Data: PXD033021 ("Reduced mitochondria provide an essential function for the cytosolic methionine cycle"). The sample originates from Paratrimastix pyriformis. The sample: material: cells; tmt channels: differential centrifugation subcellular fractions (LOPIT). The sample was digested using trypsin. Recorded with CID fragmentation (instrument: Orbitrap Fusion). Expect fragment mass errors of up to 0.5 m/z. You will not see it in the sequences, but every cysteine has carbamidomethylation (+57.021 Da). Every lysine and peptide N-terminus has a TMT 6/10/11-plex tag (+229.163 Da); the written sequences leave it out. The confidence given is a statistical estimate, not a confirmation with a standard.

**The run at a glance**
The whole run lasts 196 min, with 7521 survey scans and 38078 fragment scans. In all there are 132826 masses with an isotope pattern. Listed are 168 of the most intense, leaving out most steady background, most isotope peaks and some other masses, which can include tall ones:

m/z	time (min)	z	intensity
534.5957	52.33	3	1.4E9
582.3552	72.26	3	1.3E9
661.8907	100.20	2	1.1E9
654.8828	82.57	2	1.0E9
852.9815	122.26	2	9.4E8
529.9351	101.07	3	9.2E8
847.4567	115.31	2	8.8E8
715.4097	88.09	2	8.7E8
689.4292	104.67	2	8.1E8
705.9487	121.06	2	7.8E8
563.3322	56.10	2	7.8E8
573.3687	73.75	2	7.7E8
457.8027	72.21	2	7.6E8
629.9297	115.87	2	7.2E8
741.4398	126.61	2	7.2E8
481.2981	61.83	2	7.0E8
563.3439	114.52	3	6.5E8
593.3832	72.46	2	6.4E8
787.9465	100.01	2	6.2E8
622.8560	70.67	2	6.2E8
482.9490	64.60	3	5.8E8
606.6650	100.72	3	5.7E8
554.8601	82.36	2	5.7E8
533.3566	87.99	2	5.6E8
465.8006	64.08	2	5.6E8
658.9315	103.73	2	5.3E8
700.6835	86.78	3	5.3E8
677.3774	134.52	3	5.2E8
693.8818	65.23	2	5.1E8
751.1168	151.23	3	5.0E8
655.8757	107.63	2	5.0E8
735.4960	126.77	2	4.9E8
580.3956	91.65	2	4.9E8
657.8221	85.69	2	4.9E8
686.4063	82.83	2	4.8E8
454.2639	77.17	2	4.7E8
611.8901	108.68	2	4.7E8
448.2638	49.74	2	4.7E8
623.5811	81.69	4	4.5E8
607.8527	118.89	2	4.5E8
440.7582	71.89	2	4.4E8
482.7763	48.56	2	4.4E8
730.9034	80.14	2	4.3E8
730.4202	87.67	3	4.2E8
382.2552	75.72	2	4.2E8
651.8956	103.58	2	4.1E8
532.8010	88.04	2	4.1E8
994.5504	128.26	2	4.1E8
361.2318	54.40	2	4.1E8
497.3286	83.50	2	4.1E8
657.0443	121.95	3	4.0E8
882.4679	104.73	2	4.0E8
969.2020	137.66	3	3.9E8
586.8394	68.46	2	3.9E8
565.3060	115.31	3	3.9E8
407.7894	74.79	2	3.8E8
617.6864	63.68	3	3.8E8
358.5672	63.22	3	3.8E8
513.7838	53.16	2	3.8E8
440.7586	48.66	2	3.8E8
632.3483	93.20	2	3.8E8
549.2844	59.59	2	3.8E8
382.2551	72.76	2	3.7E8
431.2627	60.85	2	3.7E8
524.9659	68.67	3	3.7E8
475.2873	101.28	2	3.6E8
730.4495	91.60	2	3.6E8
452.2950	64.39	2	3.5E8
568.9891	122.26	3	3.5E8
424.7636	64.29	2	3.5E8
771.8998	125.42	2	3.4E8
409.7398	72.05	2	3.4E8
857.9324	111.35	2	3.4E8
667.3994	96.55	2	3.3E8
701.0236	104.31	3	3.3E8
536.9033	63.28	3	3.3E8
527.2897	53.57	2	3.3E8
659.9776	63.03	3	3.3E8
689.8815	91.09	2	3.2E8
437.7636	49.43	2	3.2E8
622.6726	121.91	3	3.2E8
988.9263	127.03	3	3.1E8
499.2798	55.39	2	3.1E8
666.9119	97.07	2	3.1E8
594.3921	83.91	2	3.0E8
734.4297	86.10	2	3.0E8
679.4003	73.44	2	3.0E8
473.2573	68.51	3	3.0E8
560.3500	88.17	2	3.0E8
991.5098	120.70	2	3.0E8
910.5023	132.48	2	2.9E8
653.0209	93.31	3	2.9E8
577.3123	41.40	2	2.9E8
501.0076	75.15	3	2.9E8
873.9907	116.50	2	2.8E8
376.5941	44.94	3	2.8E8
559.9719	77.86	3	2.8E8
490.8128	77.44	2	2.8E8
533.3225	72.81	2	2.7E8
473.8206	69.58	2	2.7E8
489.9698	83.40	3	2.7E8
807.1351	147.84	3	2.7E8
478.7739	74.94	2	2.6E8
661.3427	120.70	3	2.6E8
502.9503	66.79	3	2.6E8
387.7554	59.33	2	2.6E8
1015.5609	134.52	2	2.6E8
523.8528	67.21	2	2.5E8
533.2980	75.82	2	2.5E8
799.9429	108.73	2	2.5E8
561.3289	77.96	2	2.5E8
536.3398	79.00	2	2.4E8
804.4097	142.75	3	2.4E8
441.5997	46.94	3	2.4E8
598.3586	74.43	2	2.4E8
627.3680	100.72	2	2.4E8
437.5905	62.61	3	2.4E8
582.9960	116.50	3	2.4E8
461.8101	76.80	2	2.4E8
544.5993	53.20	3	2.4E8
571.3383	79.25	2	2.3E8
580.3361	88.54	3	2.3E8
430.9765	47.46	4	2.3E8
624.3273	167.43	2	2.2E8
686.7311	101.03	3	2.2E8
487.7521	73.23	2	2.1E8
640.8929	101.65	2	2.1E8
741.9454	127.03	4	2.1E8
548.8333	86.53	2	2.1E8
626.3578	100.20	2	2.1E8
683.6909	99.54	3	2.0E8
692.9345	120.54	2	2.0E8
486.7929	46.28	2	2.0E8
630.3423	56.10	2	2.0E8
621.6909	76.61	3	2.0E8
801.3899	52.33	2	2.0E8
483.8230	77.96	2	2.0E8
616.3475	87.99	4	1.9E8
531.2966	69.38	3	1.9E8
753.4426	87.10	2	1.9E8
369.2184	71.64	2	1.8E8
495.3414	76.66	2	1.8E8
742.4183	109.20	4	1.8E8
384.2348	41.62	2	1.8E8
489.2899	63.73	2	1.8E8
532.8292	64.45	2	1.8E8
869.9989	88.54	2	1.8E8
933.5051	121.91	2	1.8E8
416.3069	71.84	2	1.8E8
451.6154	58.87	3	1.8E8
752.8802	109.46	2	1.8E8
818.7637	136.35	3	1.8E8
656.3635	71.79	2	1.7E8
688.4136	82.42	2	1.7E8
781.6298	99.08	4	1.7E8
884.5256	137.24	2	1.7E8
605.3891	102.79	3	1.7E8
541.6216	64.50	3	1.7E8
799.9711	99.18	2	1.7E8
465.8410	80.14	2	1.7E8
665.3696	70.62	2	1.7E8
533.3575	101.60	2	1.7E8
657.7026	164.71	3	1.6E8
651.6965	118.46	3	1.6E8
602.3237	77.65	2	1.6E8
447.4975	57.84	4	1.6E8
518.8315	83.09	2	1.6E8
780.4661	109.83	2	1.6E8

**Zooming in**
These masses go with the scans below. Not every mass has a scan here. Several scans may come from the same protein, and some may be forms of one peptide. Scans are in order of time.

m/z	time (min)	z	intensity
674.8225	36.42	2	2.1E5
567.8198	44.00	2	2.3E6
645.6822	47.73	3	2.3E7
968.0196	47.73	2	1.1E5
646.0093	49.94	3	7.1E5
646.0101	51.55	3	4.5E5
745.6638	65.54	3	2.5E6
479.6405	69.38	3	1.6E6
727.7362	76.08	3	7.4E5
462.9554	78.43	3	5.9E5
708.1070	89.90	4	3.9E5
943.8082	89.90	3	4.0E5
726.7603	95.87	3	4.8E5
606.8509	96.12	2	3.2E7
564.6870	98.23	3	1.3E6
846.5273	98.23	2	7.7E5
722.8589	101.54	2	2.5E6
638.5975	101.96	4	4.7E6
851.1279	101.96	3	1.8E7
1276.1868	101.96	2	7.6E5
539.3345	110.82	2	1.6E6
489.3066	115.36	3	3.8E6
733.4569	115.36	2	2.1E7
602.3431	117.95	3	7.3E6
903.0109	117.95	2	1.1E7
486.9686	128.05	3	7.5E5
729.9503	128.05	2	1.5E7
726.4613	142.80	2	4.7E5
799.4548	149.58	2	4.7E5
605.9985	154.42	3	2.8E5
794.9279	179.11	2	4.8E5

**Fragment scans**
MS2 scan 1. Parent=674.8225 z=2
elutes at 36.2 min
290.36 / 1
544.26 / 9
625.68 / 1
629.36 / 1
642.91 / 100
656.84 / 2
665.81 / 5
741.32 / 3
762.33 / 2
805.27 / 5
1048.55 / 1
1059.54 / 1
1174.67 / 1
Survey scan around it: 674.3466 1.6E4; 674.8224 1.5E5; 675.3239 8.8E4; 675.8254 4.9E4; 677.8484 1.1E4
Peak annotations:
* 805.27 = y7+
* 544.26 = b4+
* 762.33 = b6+ +AM(ox)
* 1059.54 = b9+ +PAE
* 1174.67 = b10+ +D
* 665.81 = precursor-H2O++
Proposed sequence: AAGDAM(ox)PAEDR (prob. 0.90)
From: Uncharacterized protein (PAPYR_6916, A0ABQ8ULB2)

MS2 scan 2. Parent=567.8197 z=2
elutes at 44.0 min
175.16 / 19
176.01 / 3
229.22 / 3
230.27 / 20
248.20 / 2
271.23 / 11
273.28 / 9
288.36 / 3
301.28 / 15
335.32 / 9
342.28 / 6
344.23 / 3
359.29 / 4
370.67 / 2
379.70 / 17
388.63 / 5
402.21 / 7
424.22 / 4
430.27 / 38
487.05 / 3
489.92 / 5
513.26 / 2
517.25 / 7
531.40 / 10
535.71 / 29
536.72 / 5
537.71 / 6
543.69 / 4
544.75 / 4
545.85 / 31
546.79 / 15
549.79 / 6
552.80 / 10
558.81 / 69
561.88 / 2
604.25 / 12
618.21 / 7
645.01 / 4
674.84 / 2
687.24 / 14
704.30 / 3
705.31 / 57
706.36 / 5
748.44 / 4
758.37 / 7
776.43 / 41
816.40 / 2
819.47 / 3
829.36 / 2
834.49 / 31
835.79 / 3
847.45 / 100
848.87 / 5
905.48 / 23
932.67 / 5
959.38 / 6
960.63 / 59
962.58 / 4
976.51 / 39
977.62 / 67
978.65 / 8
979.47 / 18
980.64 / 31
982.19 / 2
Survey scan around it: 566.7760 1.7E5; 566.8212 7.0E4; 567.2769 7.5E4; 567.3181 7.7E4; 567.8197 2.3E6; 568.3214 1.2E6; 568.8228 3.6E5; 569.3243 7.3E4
Peak annotations:
* 175.16 = y1+ +R
* 288.36 = y2+ +L
* 359.29 = y3+ +A
* 517.25 = y5+ +SA
* 604.25 = y6+ +S
* 705.31 = y7+ +T
* 834.49 = y8+ +E
* 301.28 = b1+ +A
* 531.40 = b3+ +ET
* 618.21 = b4+ +S
* 776.43 = b6+ +SA
* 847.45 = b7+ +A
* 960.63 = b8+ +L
* 271.23 = y2-NH3+
* 342.28 = y3-NH3+
* 816.40 = y8-H2O+
* 513.26 = b3-H2O+
* 758.37 = b6-H2O+
* 829.36 = b7-H2O+
* 273.28 = a1+
* 402.21 = a2+
* 748.44 = a6+
* 819.47 = a7+
* 430.27 = y4+ or b2+
* 558.81 = precursor-H2O++
* 706.36 = y7+ 13C
Proposed sequence: AETSSAALR (prob. 0.99)
From: Uncharacterized protein (PAPYR_7882, A0ABQ8UBU1)

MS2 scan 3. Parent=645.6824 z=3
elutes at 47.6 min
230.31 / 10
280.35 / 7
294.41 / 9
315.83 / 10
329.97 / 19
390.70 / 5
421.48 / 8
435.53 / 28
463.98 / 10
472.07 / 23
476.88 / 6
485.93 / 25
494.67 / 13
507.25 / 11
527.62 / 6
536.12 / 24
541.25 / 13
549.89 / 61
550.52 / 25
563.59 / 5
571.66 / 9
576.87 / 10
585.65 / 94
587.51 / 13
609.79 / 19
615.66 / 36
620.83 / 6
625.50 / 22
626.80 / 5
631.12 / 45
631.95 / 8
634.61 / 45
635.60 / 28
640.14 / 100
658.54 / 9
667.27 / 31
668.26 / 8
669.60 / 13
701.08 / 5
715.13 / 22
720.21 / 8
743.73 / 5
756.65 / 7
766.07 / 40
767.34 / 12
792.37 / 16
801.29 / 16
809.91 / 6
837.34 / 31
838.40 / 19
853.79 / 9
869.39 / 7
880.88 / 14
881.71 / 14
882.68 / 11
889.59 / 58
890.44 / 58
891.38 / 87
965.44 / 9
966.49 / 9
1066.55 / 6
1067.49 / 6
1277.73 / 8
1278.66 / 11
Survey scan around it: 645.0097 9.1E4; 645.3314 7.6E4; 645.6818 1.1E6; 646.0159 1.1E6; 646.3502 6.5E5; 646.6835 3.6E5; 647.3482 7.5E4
Peak annotations:
* 507.25 = y4+
* 667.27 = y5+ +C
* 837.34 = y7+ +AV
* 965.44 = y8+ +Q
* 1066.55 = y9+ +T
* 1277.73 = y11+ +PN
* 587.51 = b1+ +K
* 294.41 = b1++
* 658.54 = b2+ +A
* 329.97 = b2++
* 869.39 = b4+ +PN
* 435.53 = b4++
* 485.93 = b5++ +T
* 549.89 = b6++ +Q
* 585.65 = b7++ +A
* 634.61 = b8++ +V
* 715.13 = b9++ +C
* 801.29 = b11++ +TA
* 880.88 = b12++ +C
* 668.26 = y5+ 13C
* 838.40 = y7+ 13C
Proposed sequence: KAPNTQAVCTACR (prob. 0.99)
From: At2g23090-like zinc-binding domain-containing protein (PAPYR_4991, A0ABQ8UNU9)

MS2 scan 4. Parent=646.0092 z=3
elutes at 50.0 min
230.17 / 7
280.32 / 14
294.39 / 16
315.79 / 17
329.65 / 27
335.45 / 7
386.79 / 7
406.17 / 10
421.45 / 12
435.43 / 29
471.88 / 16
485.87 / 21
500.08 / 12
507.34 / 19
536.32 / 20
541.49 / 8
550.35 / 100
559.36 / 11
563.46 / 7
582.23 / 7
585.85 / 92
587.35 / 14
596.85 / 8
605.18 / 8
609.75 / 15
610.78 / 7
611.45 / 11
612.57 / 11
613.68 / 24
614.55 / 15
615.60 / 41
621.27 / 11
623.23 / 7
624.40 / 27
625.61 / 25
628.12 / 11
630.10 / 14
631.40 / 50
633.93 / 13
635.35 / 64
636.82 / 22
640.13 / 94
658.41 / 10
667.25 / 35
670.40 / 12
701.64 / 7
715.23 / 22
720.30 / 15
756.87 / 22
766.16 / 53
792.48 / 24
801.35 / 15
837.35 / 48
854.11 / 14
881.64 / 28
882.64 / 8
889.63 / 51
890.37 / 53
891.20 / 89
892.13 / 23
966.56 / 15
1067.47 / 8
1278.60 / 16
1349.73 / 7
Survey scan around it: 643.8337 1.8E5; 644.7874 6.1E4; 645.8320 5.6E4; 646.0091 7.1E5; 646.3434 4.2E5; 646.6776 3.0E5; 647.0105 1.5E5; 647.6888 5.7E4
Relative to scan 3, this peptide measures about 0.98 Da heavier. Shared peaks include scan 3's b5++, b6++, b7++, b9++, b11++, y4+, y5+ and y7+.
Peak annotations:
* 406.17 = y3+ +ACR
* 507.34 = y4+ +T
* 667.25 = y5+ +C
* 837.35 = y7+ +AV
* 966.56 = y8+ +Q(deam)
* 1067.47 = y9+ +T
* 1278.60 = y11+ +PN
* 1349.73 = y12+ +A
* 587.35 = b1+ +K
* 294.39 = b1++
* 658.41 = b2+ +A
* 329.65 = b2++
* 435.43 = b4++ +PN
* 485.87 = b5++ +T
* 550.35 = b6++ +Q(deam)
* 585.85 = b7++ +A
* 635.35 = b8++ +V
* 715.23 = b9++ +C
* 801.35 = b11++ +TA
* 881.64 = b12++ +C
* 582.23 = y10-H2O++
* 541.49 = b6-H2O++
* 756.87 = b10-H2O++
* 792.48 = b11-H2O++
* 559.36 = a1+
* 766.16 = b10++ or y6+
Proposed sequence: KAPNTQ(deam)AVCTACR (prob. 0.98)
From: At2g23090-like zinc-binding domain-containing protein (PAPYR_4991, A0ABQ8UNU9)

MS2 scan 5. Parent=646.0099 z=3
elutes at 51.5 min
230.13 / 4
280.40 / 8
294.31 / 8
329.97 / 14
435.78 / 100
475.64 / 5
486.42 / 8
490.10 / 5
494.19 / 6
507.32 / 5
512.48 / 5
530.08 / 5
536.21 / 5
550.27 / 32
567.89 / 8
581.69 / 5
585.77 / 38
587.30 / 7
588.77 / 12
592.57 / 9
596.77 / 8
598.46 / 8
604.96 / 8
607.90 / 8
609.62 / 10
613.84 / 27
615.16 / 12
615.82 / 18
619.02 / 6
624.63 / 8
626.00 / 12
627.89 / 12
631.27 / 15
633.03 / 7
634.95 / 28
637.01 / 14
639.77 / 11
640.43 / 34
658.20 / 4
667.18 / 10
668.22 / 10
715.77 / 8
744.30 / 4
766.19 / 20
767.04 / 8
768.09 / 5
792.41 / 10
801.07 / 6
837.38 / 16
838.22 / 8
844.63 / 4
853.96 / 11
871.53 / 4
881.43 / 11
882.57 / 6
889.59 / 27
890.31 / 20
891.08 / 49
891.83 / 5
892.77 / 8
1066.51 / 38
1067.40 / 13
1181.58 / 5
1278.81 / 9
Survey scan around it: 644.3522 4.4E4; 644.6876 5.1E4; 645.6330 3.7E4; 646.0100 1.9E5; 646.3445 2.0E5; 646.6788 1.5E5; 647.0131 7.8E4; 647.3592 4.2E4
Same precursor as scan 4. A modification may sit on another residue here, which would move the fragments between the two sites. The peaks in common include that scan's b4++, b6++, b7++, b12++, y4+, y5+, y7+ and y11+.
Peak annotations:
* 507.32 = y4+
* 667.18 = y5+ +C
* 837.38 = y7+ +AV
* 1066.51 = y9+ +TQ
* 1181.58 = y10+ +N(deam)
* 1278.81 = y11+ +P
* 639.77 = y11++
* 587.30 = b1+ +K
* 294.31 = b1++
* 329.97 = b2++ +A
* 435.78 = b4++ +PN(deam)
* 486.42 = b5++ +T
* 550.27 = b6++ +Q
* 585.77 = b7++ +A
* 715.77 = b9++ +VC
* 881.43 = b12++ +TAC
* 792.41 = b11-H2O++
* 766.19 = y6+ or b10++
* 838.22 = y7+ 13C
* 1067.40 = y9+ 13C
Proposed sequence: KAPN(deam)TQAVCTACR (prob. 0.98)
From: At2g23090-like zinc-binding domain-containing protein (PAPYR_4991, A0ABQ8UNU9)

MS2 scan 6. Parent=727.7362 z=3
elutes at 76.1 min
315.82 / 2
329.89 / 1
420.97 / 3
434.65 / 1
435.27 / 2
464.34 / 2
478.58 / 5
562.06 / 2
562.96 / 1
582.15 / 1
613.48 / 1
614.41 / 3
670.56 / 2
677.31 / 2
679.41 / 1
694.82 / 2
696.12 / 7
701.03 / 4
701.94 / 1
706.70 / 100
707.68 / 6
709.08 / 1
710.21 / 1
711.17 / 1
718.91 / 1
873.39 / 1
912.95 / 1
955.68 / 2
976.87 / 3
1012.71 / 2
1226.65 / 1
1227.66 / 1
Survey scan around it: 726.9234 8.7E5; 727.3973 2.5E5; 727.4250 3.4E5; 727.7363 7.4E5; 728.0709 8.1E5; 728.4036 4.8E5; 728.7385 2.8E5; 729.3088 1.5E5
Peak annotations:
* 696.12 = y5+
* 955.68 = b5+
* 478.58 = b5++
Proposed sequence: KAPLSPASQM(ox)MQYVR (prob. 0.80); else KAPLSPASQMM(ox)QYVR (prob. 0.05)
These differ only in where the modification sits.
From: Uncharacterized protein (PAPYR_6916, A0ABQ8ULB2)

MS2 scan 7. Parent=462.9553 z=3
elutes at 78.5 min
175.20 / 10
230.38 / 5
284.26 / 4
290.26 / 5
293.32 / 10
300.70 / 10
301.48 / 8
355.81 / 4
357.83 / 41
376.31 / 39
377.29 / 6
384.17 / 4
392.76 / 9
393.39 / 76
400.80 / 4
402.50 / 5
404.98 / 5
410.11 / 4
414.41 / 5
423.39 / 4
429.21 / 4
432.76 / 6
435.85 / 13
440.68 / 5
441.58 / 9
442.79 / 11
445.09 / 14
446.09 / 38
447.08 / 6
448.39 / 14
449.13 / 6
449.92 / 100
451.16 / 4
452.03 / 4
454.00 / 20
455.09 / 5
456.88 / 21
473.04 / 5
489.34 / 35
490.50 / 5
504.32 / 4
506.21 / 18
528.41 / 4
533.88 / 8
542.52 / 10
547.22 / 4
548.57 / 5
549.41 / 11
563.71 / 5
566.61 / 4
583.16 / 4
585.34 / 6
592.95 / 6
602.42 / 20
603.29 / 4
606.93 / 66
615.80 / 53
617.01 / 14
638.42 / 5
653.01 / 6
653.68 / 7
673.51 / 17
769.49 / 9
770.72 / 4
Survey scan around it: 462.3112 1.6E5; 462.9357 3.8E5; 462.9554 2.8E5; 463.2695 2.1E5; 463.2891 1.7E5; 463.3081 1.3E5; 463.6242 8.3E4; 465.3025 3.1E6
Peak annotations:
* 376.31 = y1+ +K
* 489.34 = y2+ +L
* 602.42 = y3+ +L
* 673.51 = y4+ +A
* 448.39 = b2+ +AF
* 585.34 = b3+ +H
* 293.32 = b3++
* 357.83 = b4++ +E
* 393.39 = b5++ +A
* 449.92 = b6++ +L
* 506.21 = b7++ +L
* 377.29 = y1+ 13C
* 490.50 = y2+ 13C
* 603.29 = y3+ 13C
Proposed sequence: AFHEALLK (prob. 0.99)
From: Phosphoglycolate phosphatase (PAPYR_11749, A0ABQ8U5V9)

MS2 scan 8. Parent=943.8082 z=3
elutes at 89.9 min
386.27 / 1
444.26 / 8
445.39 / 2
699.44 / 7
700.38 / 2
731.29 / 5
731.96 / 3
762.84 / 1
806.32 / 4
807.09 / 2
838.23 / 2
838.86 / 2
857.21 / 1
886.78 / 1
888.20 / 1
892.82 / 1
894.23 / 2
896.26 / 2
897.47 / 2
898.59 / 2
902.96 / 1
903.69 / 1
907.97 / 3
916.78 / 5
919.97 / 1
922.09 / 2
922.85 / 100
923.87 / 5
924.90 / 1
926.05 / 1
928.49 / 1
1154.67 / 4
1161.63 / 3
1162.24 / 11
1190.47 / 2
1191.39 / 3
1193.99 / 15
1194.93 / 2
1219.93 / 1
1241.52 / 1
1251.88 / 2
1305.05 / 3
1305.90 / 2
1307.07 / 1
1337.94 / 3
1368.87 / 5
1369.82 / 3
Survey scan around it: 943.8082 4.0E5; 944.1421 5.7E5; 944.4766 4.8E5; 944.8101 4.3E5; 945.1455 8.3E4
Peak annotations:
* 731.29 = y12++
* 896.26 = y15++ +DVD
* 1193.99 = y21++
* 444.26 = b2+ +VD
* 1154.67 = b9+
* 1368.87 = b11+ +VD
* 897.47 = b15++
* 445.39 = b2+ 13C
* 1369.82 = b11+ 13C
Proposed sequence: VDPATQVVDVDRPATPCTVEQM(ox)R (prob. 0.90)
From: Glia maturation factor beta (PAPYR_7412, A0ABQ8UG72)

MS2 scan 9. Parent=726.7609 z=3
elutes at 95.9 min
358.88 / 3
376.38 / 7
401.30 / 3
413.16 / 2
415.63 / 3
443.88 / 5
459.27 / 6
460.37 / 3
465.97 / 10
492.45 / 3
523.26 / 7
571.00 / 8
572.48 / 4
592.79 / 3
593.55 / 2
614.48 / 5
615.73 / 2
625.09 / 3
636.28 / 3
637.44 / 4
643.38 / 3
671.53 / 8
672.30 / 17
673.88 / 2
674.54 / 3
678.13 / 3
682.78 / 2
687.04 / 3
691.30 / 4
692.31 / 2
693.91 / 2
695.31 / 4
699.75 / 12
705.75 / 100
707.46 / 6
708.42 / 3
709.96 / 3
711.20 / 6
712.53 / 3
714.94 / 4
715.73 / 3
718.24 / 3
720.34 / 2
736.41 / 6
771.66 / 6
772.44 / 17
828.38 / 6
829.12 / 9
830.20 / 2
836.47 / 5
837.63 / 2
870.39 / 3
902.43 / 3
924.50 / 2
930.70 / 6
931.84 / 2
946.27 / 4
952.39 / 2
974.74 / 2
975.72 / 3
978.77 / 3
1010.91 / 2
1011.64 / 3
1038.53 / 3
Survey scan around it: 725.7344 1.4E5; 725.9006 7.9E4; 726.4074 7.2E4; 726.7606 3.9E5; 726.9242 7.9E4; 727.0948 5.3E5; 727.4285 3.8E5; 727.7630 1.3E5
Peak annotations:
* 376.38 = y1+ +K
* 523.26 = y2+ +M(ox)
* 636.28 = y3+ +L
* 707.46 = y4+ +A
* 836.47 = y5+ +E
* 1038.53 = y7+ +SD
* 930.70 = b4+
* 465.97 = b4++
* 672.30 = b8++
* 772.44 = b10++ +EA
* 708.42 = y4+ 13C
* 837.63 = y5+ 13C
* 931.84 = b4+ 13C
Proposed sequence: KELTPLSDEALM(ox)K (prob. 0.99)
From: Uncharacterized protein (PAPYR_6916, A0ABQ8ULB2)

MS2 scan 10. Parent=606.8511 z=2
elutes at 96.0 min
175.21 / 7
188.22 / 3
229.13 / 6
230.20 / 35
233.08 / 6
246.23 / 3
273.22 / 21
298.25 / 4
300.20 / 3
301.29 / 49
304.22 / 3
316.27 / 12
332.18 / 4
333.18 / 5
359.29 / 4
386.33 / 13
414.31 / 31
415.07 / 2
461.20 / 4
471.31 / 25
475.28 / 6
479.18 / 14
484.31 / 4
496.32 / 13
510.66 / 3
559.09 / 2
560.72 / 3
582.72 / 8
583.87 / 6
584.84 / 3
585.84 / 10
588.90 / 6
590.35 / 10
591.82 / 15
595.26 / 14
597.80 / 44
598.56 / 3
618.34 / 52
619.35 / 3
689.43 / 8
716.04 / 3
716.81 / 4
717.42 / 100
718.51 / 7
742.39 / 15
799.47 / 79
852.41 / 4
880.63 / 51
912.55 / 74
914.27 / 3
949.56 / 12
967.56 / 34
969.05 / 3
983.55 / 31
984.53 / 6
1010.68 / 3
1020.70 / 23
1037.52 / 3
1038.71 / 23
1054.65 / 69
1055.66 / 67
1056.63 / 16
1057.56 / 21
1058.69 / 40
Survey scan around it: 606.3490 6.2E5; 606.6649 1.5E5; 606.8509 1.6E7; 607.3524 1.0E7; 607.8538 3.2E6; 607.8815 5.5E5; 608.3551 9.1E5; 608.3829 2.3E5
Peak annotations:
* 175.21 = y1+ +R
* 246.23 = y2+ +A
* 333.18 = y3+ +S
* 496.32 = y4+ +Y
* 595.26 = y5+ +V
* 298.25 = y5++
* 742.39 = y6+ +F
* 799.47 = y7+ +G
* 912.55 = y8+ +L
* 301.29 = b1+ +A
* 414.31 = b2+ +L
* 471.31 = b3+ +G
* 618.34 = b4+ +F
* 717.42 = b5+ +V
* 880.63 = b6+ +Y
* 967.56 = b7+ +S
* 1038.71 = b8+ +A
* 229.13 = y2-NH3+
* 316.27 = y3-NH3+
* 479.18 = y4-NH3+
* 949.56 = b7-H2O+
* 1020.70 = b8-H2O+
* 273.22 = a1+
* 386.33 = a2+
* 689.43 = a5+
* 1010.68 = a8+
* 597.80 = precursor-H2O++
* 619.35 = b4+ 13C
* 718.51 = b5+ 13C
Proposed sequence: ALGFVYSAR (prob. 0.99)
From: Uncharacterized protein (PAPYR_12460, A0ABQ8U1V8)

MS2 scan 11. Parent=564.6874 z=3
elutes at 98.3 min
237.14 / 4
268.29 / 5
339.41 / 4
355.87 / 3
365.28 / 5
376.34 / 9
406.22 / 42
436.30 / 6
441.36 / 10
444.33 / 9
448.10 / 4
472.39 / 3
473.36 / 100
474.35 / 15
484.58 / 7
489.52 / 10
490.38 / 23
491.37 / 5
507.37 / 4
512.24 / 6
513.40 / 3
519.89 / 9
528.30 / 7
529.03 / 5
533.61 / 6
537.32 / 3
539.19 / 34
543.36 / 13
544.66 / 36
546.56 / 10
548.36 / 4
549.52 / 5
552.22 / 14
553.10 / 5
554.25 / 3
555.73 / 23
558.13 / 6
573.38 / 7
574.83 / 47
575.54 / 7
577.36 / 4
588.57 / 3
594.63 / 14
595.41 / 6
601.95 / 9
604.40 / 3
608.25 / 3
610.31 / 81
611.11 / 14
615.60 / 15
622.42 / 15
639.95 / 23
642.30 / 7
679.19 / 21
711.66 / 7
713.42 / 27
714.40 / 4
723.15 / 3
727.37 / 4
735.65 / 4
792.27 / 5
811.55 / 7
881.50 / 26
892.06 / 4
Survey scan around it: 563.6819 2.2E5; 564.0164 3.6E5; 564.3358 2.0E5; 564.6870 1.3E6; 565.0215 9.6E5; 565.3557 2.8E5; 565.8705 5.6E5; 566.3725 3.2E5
Peak annotations:
* 376.34 = y1+ +K
* 473.36 = y2+ +P
* 811.55 = y6+
* 490.38 = y8++ +PA
* 472.39 = b2+ +EI
* 543.36 = b3+ +A
* 713.42 = b5+ +VA
* 881.50 = b7+ +PA
* 441.36 = b7++
* 539.19 = b9++ +PV
* 574.83 = b10++ +A
* 610.31 = b11++ +A
* 444.33 = a2+
* 406.22 = y6++ or b6++
* 474.35 = y2+ 13C
Proposed sequence: EIAVAPAPVAAPK (prob. 0.99)
From: Uncharacterized protein (PAPYR_6916, A0ABQ8ULB2)

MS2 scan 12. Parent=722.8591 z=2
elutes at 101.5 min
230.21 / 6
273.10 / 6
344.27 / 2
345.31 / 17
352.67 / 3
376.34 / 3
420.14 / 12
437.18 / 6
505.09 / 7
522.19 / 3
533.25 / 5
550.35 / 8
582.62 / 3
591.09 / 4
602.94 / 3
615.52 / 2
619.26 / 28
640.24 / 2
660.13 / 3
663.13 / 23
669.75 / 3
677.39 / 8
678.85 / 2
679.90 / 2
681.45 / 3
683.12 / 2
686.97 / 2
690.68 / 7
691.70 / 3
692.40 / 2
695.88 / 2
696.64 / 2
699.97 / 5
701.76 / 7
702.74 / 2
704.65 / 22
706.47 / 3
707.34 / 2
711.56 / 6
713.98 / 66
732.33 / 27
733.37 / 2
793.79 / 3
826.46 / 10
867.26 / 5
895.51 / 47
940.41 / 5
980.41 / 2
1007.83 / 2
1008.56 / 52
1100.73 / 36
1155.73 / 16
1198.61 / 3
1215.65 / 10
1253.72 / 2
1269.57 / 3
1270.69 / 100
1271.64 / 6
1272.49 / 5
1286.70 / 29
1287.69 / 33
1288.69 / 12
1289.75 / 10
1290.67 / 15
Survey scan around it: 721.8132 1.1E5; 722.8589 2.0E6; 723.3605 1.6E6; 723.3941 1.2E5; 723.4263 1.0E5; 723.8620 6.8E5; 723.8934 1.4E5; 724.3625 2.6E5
Peak annotations:
* 437.18 = y3+ +FDR
* 550.35 = y4+ +L
* 826.46 = y6+ +IY
* 940.41 = y7+ +N
* 1100.73 = y8+ +C
* 345.31 = b1+ +D
* 619.26 = b3+ +CN
* 732.33 = b4+ +I
* 895.51 = b5+ +Y
* 1008.56 = b6+ +L
* 1155.73 = b7+ +F
* 1270.69 = b8+ +D
* 273.10 = y2-NH3+
* 420.14 = y3-NH3+
* 533.25 = y4-NH3+
* 1253.72 = b8-NH3+
* 713.98 = precursor-H2O++
* 733.37 = b4+ 13C
* 1271.64 = b8+ 13C
Proposed sequence: DCNIYLFDR (prob. 0.99)
From: C-CAP/cofactor C-like domain-containing protein (PAPYR_646, A0ABQ8UW38)

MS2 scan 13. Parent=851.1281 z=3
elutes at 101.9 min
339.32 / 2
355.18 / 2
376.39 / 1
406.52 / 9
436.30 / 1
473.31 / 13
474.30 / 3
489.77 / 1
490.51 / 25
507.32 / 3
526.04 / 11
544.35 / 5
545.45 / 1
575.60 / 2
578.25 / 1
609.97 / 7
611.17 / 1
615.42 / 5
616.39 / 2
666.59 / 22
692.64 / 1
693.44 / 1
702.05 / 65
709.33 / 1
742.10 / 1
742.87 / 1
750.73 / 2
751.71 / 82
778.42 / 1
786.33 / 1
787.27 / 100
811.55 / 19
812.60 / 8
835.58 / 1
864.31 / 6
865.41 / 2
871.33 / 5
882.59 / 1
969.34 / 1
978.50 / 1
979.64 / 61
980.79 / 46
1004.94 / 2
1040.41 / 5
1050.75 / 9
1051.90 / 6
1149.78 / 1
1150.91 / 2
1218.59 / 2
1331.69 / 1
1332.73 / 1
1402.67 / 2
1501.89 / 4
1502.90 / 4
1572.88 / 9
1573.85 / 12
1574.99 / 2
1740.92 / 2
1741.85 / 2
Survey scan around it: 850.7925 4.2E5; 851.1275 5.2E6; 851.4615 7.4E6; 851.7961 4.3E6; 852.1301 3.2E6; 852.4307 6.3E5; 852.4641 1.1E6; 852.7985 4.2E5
Relative to scan 11, this peptide measures about 859.32 Da heavier. Shared peaks include scan 11's y2+, y6+ and y8++. Moved by the same mass, divided by the ion's charge: that scan's b3+ to 1402.67 (b11+ here), b7+ to 1740.92 (b15+ here), b7++ to 871.33 (b15++ here), b11++ to 1040.41 (b19++ here).
Peak annotations:
* 473.31 = y2+ +PK
* 544.35 = y3+ +A
* 615.42 = y4+ +A
* 811.55 = y6+ +PV
* 406.52 = y6++
* 979.64 = y8+ +PA
* 490.51 = y8++
* 1050.75 = y9+ +A
* 526.04 = y9++
* 1149.78 = y10+ +V
* 864.31 = b6+
* 1218.59 = b9+ +PQE
* 609.97 = b9++
* 666.59 = b10++ +I
* 1402.67 = b11+ +A
* 702.05 = b11++
* 1501.89 = b12+ +V
* 751.71 = b12++
* 787.27 = b13++ +A
* 1740.92 = b15+ +PA
* 871.33 = b15++
* 1040.41 = b19++
* 1573.85 = y14-NH3+
* 1572.88 = b13+ or y14-H2O+
* 474.30 = y2+ 13C
* 545.45 = y3+ 13C
* 616.39 = y4+ 13C
* 812.60 = y6+ 13C
* 865.41 = b6+ 13C
* 980.79 = y8+ 13C
* 1051.90 = y9+ 13C
* 1502.90 = b12+ 13C
* 1574.99 = y14-NH3+ 13C
* 1741.85 = b15+ 13C
Proposed sequence: SEDSSEPQEIAVAPAPVAAPK (prob. 0.99)
From: Uncharacterized protein (PAPYR_6916, A0ABQ8ULB2)

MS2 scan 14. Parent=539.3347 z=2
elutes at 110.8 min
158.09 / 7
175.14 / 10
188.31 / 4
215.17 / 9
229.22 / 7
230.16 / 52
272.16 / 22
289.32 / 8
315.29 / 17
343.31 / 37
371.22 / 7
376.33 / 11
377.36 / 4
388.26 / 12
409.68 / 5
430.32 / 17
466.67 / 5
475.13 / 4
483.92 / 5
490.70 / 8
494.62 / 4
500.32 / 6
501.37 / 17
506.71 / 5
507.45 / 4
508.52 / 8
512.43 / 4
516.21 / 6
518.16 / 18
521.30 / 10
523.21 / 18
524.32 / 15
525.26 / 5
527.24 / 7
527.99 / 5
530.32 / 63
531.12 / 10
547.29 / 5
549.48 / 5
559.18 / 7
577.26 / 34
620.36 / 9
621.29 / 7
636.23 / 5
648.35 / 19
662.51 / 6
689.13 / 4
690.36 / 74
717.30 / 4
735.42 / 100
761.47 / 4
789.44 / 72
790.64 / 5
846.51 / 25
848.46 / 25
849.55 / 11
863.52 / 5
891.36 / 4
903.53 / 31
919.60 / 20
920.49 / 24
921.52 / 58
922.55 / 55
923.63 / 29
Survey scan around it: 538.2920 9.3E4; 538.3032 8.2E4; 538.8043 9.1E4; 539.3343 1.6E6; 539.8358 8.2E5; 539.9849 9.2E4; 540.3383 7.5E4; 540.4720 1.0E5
Peak annotations:
* 175.14 = y1+ +R
* 388.26 = y4+ +VGG
* 501.37 = y5+ +L
* 648.35 = y6+ +F
* 735.42 = y7+ +S
* 343.31 = b1+ +L
* 430.32 = b2+ +S
* 577.26 = b3+ +F
* 690.36 = b4+ +L
* 789.44 = b5+ +V
* 846.51 = b6+ +G
* 903.53 = b7+ +G
* 158.09 = y1-NH3+
* 215.17 = y2-NH3+
* 272.16 = y3-NH3+
* 371.22 = y4-NH3+
* 717.30 = y7-H2O+
* 315.29 = a1+
* 549.48 = a3+
* 761.47 = a5+
* 530.32 = precursor-H2O++
* 790.64 = b5+ 13C
Proposed sequence: LSFLVGGR (prob. 0.99)
From: Alanyl-tRNA editing protein Aarsd1 (PAPYR_916, A0ABQ8UTY7)

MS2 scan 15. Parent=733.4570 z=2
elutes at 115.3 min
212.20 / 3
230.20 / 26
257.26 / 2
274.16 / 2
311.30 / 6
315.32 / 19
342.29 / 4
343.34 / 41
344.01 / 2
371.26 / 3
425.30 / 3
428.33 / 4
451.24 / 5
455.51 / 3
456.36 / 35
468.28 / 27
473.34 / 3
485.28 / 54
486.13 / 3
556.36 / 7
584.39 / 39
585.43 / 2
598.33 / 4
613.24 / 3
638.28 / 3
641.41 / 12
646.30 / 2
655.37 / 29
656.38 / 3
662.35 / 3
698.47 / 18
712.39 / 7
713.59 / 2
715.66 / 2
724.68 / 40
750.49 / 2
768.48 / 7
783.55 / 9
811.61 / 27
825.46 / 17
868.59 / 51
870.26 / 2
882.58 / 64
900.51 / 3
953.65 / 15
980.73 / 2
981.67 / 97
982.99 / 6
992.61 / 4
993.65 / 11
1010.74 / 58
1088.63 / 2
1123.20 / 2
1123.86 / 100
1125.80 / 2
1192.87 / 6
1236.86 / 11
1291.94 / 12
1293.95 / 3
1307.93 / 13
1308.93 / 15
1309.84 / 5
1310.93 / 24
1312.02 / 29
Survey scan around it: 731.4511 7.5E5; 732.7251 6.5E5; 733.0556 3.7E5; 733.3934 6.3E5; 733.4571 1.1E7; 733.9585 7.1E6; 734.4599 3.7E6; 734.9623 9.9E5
Peak annotations:
* 274.16 = y2+ +VR
* 485.28 = y4+ +PN
* 598.33 = y5+ +I
* 655.37 = y6+ +G
* 768.48 = y7+ +I
* 825.46 = y8+ +G
* 882.58 = y9+ +G
* 1010.74 = y10+ +Q
* 1123.86 = y11+ +L
* 343.34 = b1+ +I
* 456.36 = b2+ +L
* 584.39 = b3+ +Q
* 641.41 = b4+ +G
* 698.47 = b5+ +G
* 811.61 = b6+ +I
* 868.59 = b7+ +G
* 981.67 = b8+ +I
* 1192.87 = b10+ +PN
* 1291.94 = b11+ +V
* 257.26 = y2-NH3+
* 371.26 = y3-NH3+
* 468.28 = y4-NH3+
* 750.49 = y7-H2O+
* 992.61 = y10-H2O+
* 993.65 = y10-NH3+
* 315.32 = a1+
* 428.33 = a2+
* 556.36 = a3+
* 783.55 = a6+
* 953.65 = a8+
* 724.68 = precursor-H2O++
* 486.13 = y4+ 13C
* 585.43 = b3+ 13C
* 656.38 = y6+ 13C
Proposed sequence: ILQGGIGIPNVR (prob. 0.99)
From: non-specific serine/threonine protein kinase (PAPYR_9415, A0ABQ8U8H0)

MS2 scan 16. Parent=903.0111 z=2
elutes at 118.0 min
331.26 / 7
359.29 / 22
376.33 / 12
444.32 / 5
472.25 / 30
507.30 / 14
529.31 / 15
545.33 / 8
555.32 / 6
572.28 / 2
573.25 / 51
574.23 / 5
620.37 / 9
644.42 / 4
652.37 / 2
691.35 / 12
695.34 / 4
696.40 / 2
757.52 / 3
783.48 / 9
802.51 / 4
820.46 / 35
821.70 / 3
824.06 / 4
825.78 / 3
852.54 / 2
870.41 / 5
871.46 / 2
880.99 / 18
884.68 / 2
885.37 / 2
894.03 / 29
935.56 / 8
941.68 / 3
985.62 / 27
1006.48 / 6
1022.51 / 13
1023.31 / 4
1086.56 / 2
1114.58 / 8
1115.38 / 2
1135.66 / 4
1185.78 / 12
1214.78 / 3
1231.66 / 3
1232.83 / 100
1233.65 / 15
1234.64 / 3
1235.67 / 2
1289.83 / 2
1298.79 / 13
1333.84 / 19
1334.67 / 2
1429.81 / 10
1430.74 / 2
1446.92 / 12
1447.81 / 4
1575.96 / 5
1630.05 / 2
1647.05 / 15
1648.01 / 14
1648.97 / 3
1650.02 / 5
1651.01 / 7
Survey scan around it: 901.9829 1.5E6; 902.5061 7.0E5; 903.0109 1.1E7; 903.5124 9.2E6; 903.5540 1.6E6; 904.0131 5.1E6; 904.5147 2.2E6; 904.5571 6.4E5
Peak annotations:
* 376.33 = y1+ +K
* 507.30 = y2+ +M
* 620.37 = y3+ +L
* 691.35 = y4+ +A
* 820.46 = y5+ +E
* 935.56 = y6+ +D
* 1022.51 = y7+ +S
* 1135.66 = y8+ +L
* 1232.83 = y9+ +P
* 1333.84 = y10+ +T
* 1446.92 = y11+ +L
* 359.29 = b1+ +E
* 472.25 = b2+ +L
* 573.25 = b3+ +T
* 783.48 = b5+ +PL
* 870.41 = b6+ +S
* 985.62 = b7+ +D
* 1114.58 = b8+ +E
* 1185.78 = b9+ +A
* 1298.79 = b10+ +L
* 1429.81 = b11+ +M
* 802.51 = y5-H2O+
* 1214.78 = y9-H2O+
* 555.32 = b3-H2O+
* 652.37 = b4-H2O+
* 852.54 = b6-H2O+
* 331.26 = a1+
* 444.32 = a2+
* 545.33 = a3+
* 894.03 = precursor-H2O++
* 574.23 = b3+ 13C
* 871.46 = b6+ 13C
* 1023.31 = y7+ 13C
* 1115.38 = b8+ 13C
* 1233.65 = y9+ 13C
* 1334.67 = y10+ 13C
* 1430.74 = b11+ 13C
* 1447.81 = y11+ 13C
Proposed sequence: ELTPLSDEALMK (prob. 0.99)
From: Uncharacterized protein (PAPYR_6916, A0ABQ8ULB2)

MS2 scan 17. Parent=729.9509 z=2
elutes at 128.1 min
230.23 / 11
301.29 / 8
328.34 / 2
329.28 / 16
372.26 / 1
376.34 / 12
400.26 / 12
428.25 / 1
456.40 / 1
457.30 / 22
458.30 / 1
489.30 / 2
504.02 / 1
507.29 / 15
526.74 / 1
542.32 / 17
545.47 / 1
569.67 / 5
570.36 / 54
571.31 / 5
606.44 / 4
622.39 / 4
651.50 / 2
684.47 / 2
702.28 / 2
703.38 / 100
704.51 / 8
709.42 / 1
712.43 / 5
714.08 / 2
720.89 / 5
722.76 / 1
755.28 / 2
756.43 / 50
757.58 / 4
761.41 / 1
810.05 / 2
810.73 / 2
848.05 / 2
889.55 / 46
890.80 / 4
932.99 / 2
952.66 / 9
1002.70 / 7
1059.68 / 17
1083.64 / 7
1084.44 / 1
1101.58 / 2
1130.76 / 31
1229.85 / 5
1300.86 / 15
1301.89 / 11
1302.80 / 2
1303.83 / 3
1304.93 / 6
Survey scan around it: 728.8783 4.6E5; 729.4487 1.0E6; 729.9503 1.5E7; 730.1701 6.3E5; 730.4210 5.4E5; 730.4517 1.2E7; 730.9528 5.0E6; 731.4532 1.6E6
Peak annotations:
* 376.34 = y1+ +K
* 507.29 = y2+ +M
* 606.44 = y3+ +V
* 703.38 = y4+ +P
* 889.55 = y5+ +W
* 1002.70 = y6+ +L
* 1059.68 = y7+ +G
* 1130.76 = y8+ +A
* 329.28 = b1+ +V
* 400.26 = b2+ +A
* 457.30 = b3+ +G
* 570.36 = b4+ +L
* 756.43 = b5+ +W
* 952.66 = b7+ +PV
* 1083.64 = b8+ +M
* 301.29 = a1+
* 372.26 = a2+
* 720.89 = precursor-H2O++
* 458.30 = b3+ 13C
* 571.31 = b4+ 13C
* 704.51 = y4+ 13C
* 757.58 = b5+ 13C
* 1084.44 = b8+ 13C
Proposed sequence: VAGLWPVMK (prob. 0.99)
From: Uncharacterized protein (PAPYR_6916, A0ABQ8ULB2)

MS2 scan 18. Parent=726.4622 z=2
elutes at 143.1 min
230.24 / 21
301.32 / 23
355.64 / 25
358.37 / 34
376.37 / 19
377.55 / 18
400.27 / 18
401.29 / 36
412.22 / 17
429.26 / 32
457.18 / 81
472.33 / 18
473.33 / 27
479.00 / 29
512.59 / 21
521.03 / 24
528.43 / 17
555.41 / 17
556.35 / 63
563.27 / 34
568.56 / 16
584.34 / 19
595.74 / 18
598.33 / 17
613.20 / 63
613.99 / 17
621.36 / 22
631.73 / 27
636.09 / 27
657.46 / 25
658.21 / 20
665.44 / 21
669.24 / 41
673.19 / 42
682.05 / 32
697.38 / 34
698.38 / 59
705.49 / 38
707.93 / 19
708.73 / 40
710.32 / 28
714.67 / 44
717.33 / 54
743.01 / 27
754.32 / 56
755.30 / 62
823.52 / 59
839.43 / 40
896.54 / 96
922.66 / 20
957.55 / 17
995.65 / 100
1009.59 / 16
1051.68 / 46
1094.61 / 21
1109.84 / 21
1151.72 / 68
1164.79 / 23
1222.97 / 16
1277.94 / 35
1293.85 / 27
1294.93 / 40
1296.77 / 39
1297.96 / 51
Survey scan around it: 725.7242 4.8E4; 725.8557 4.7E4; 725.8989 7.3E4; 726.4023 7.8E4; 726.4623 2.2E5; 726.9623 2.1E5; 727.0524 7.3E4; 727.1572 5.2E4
Peak annotations:
* 401.29 = y3+ +LLR
* 839.43 = y7+
* 896.54 = y8+ +G
* 995.65 = y9+ +V
* 1094.61 = y10+ +V
* 1151.72 = y11+ +G
* 301.32 = b1+ +A
* 358.37 = b2+ +G
* 457.18 = b3+ +V
* 556.35 = b4+ +V
* 710.32 = b6+ +GP
* 823.52 = b7+ +L
* 922.66 = b8+ +V
* 1051.68 = b9+ +E
* 1164.79 = b10+ +L
* 1277.94 = b11+ +L
* 429.26 = a3+
* 528.43 = a4+
* 717.33 = precursor-H2O++
Proposed sequence: AGVVGPLVELLR (prob. 0.99)
From: Uncharacterized protein (PAPYR_1040, A0ABQ8UVI3)

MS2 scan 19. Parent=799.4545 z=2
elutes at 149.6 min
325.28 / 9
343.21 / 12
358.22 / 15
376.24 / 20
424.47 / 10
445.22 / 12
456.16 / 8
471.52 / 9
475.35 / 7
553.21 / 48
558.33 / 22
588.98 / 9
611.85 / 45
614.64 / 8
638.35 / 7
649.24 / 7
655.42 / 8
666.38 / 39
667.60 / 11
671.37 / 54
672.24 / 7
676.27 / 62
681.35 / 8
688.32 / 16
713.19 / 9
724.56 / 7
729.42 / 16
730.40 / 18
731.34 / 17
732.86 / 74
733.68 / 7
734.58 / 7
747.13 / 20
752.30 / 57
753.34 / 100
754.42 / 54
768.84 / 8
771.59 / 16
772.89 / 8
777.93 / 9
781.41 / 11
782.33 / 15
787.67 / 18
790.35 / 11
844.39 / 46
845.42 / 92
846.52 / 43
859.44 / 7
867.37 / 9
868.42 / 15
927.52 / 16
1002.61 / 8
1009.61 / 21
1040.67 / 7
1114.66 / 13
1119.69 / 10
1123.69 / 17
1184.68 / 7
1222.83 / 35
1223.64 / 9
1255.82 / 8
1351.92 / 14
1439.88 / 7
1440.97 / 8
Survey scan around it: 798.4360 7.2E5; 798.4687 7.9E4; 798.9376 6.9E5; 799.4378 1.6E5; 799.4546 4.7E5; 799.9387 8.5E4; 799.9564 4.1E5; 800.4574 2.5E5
Peak annotations: no assignments
Proposed sequence: unidentified

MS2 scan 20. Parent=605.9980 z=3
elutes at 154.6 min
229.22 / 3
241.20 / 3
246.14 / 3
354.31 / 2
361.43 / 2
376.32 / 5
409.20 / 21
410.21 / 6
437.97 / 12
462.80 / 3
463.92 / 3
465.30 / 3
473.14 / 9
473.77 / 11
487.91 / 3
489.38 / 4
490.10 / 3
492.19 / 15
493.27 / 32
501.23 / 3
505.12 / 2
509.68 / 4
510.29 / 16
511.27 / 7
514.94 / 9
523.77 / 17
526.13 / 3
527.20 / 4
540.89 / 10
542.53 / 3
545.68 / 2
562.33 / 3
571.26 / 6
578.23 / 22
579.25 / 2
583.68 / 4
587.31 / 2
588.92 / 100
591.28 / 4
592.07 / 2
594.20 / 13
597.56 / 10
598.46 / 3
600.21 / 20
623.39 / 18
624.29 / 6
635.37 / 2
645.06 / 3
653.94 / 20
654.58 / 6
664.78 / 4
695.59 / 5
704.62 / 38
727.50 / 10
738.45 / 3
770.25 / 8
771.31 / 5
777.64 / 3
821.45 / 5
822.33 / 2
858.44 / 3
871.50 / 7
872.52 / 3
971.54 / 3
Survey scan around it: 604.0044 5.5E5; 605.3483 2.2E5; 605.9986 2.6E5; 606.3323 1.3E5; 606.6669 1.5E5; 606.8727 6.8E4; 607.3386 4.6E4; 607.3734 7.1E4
Peak annotations:
* 246.14 = y2+ +AR
* 409.20 = y3+ +Y
* 510.29 = y4+ +T
* 623.39 = y5+ +L
* 871.50 = y7+ +TF
* 727.50 = b5+
* 437.97 = b6++ +F
* 473.77 = b7++ +A
* 523.77 = b8++ +T
* 597.56 = b9++ +F
* 653.94 = b10++ +L
* 704.62 = b11++ +T
* 821.45 = b13++ +YA
* 492.19 = y4-H2O+
* 493.27 = y4-NH3+
* 514.94 = b8-H2O++
* 600.21 = precursor-H2O+++
* 410.21 = y3+ 13C
* 624.29 = y5+ 13C
* 872.52 = y7+ 13C
Proposed sequence: SLPAEFATFLTYAR (prob. 0.99)
From: non-specific serine/threonine protein kinase (PAPYR_9415, A0ABQ8U8H0)

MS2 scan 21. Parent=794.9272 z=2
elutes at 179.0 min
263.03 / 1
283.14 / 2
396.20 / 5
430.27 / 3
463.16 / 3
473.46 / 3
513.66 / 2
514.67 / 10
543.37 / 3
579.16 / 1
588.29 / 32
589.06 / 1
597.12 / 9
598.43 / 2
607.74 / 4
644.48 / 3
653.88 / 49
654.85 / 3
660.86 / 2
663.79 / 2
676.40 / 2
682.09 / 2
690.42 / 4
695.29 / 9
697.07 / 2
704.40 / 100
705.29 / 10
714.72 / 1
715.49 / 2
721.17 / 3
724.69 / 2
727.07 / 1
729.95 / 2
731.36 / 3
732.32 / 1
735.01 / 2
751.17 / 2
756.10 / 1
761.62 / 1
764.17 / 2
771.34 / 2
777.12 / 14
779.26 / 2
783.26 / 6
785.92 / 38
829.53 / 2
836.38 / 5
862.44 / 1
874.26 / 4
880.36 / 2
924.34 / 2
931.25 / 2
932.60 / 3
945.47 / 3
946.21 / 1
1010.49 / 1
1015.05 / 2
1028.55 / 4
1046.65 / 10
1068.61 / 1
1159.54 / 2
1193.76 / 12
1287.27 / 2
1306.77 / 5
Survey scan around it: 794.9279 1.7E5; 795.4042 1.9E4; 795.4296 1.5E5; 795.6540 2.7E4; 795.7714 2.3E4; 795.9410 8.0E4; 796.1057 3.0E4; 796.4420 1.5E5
Against scan 20, this peptide measures about 227.13 Da lighter. Moved by the same mass: scan 20's y4+ to 283.14 (y2+ here), y5+ to 396.20 (y3+ here), y7+ to 644.48 (y5+ here).
Peak annotations:
* 283.14 = y2+ +TY
* 396.20 = y3+ +L
* 543.37 = y4+ +F
* 644.48 = y5+ +T
* 1159.54 = y10+
* 430.27 = b2+ +SL
* 598.43 = b4+ +PA
* 945.47 = b7+ +EFA
* 1046.65 = b8+ +T
* 1193.76 = b9+ +F
* 1306.77 = b10+ +L
* 1028.55 = b8-H2O+
* 785.92 = precursor-H2O++
Proposed sequence: SLPAEFATFLTY (prob. 0.99)
From: non-specific serine/threonine protein kinase (PAPYR_9415, A0ABQ8U8H0)

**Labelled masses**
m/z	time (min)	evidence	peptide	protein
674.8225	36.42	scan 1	AAGDAM(ox)PAEDR	Uncharacterized protein (A0ABQ8ULB2)
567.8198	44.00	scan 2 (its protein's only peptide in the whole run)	AETSSAALR	Uncharacterized protein (A0ABQ8UBU1) (rests on one peptide)
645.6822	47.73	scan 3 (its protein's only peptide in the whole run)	KAPNTQAVCTACR	At2g23090-like zinc-binding domain-containing protein (A0ABQ8UNU9) (rests on one peptide)
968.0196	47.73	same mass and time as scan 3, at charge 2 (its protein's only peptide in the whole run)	KAPNTQAVCTACR	At2g23090-like zinc-binding domain-containing protein (A0ABQ8UNU9) (rests on one peptide)
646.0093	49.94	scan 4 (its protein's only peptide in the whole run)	KAPNTQ(deam)AVCTACR	At2g23090-like zinc-binding domain-containing protein (A0ABQ8UNU9) (rests on one peptide)
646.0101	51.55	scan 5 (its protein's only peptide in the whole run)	KAPN(deam)TQAVCTACR	At2g23090-like zinc-binding domain-containing protein (A0ABQ8UNU9) (rests on one peptide)
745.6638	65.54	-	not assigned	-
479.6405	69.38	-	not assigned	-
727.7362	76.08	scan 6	KAPLSPASQM(ox)MQYVR (site uncertain)	Uncharacterized protein (A0ABQ8ULB2)
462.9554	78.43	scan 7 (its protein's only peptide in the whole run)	AFHEALLK	Phosphoglycolate phosphatase (A0ABQ8U5V9) (rests on one peptide)
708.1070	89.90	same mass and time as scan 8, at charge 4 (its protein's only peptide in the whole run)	VDPATQVVDVDRPATPCTVEQM(ox)R	Glia maturation factor beta (A0ABQ8UG72) (rests on one peptide)
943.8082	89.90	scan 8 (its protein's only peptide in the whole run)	VDPATQVVDVDRPATPCTVEQM(ox)R	Glia maturation factor beta (A0ABQ8UG72) (rests on one peptide)
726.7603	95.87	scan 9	KELTPLSDEALM(ox)K	Uncharacterized protein (A0ABQ8ULB2)
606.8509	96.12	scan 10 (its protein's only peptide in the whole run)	ALGFVYSAR	Uncharacterized protein (A0ABQ8U1V8) (rests on one peptide)
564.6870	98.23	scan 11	EIAVAPAPVAAPK	Uncharacterized protein (A0ABQ8ULB2)
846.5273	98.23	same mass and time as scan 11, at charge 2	EIAVAPAPVAAPK	Uncharacterized protein (A0ABQ8ULB2)
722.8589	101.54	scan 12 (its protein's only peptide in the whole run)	DCNIYLFDR	C-CAP/cofactor C-like domain-containing protein (A0ABQ8UW38) (rests on one peptide)
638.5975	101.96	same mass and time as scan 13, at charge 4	SEDSSEPQEIAVAPAPVAAPK	Uncharacterized protein (A0ABQ8ULB2)
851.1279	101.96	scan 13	SEDSSEPQEIAVAPAPVAAPK	Uncharacterized protein (A0ABQ8ULB2)
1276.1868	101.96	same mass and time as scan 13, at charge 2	SEDSSEPQEIAVAPAPVAAPK	Uncharacterized protein (A0ABQ8ULB2)
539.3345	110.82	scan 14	LSFLVGGR	Alanyl-tRNA editing protein Aarsd1 (A0ABQ8UTY7)
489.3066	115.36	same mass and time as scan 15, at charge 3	ILQGGIGIPNVR	non-specific serine/threonine protein kinase (A0ABQ8U8H0)
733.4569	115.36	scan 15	ILQGGIGIPNVR	non-specific serine/threonine protein kinase (A0ABQ8U8H0)
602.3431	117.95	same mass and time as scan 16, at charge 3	ELTPLSDEALMK	Uncharacterized protein (A0ABQ8ULB2)
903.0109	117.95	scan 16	ELTPLSDEALMK	Uncharacterized protein (A0ABQ8ULB2)
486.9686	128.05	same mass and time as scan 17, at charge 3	VAGLWPVMK	Uncharacterized protein (A0ABQ8ULB2)
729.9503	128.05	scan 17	VAGLWPVMK	Uncharacterized protein (A0ABQ8ULB2)
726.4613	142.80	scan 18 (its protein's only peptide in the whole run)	AGVVGPLVELLR	Uncharacterized protein (A0ABQ8UVI3) (rests on one peptide)
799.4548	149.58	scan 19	not assigned	-
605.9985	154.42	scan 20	SLPAEFATFLTYAR	non-specific serine/threonine protein kinase (A0ABQ8U8H0)
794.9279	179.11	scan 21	SLPAEFATFLTY	non-specific serine/threonine protein kinase (A0ABQ8U8H0)

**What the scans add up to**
- Scans 1, 6, 9, 11, 13, 16 and 17: 7 peptides of Uncharacterized protein (PAPYR_6916, A0ABQ8ULB2). These scans cover residues 7-19, 33-43, 172-207 and 343-351 of its 384 residues.
- Scans 15, 20 and 21: 3 peptides of non-specific serine/threonine protein kinase (PAPYR_9415, A0ABQ8U8H0). These scans cover residues 105-116 and 290-303 of its 498 residues.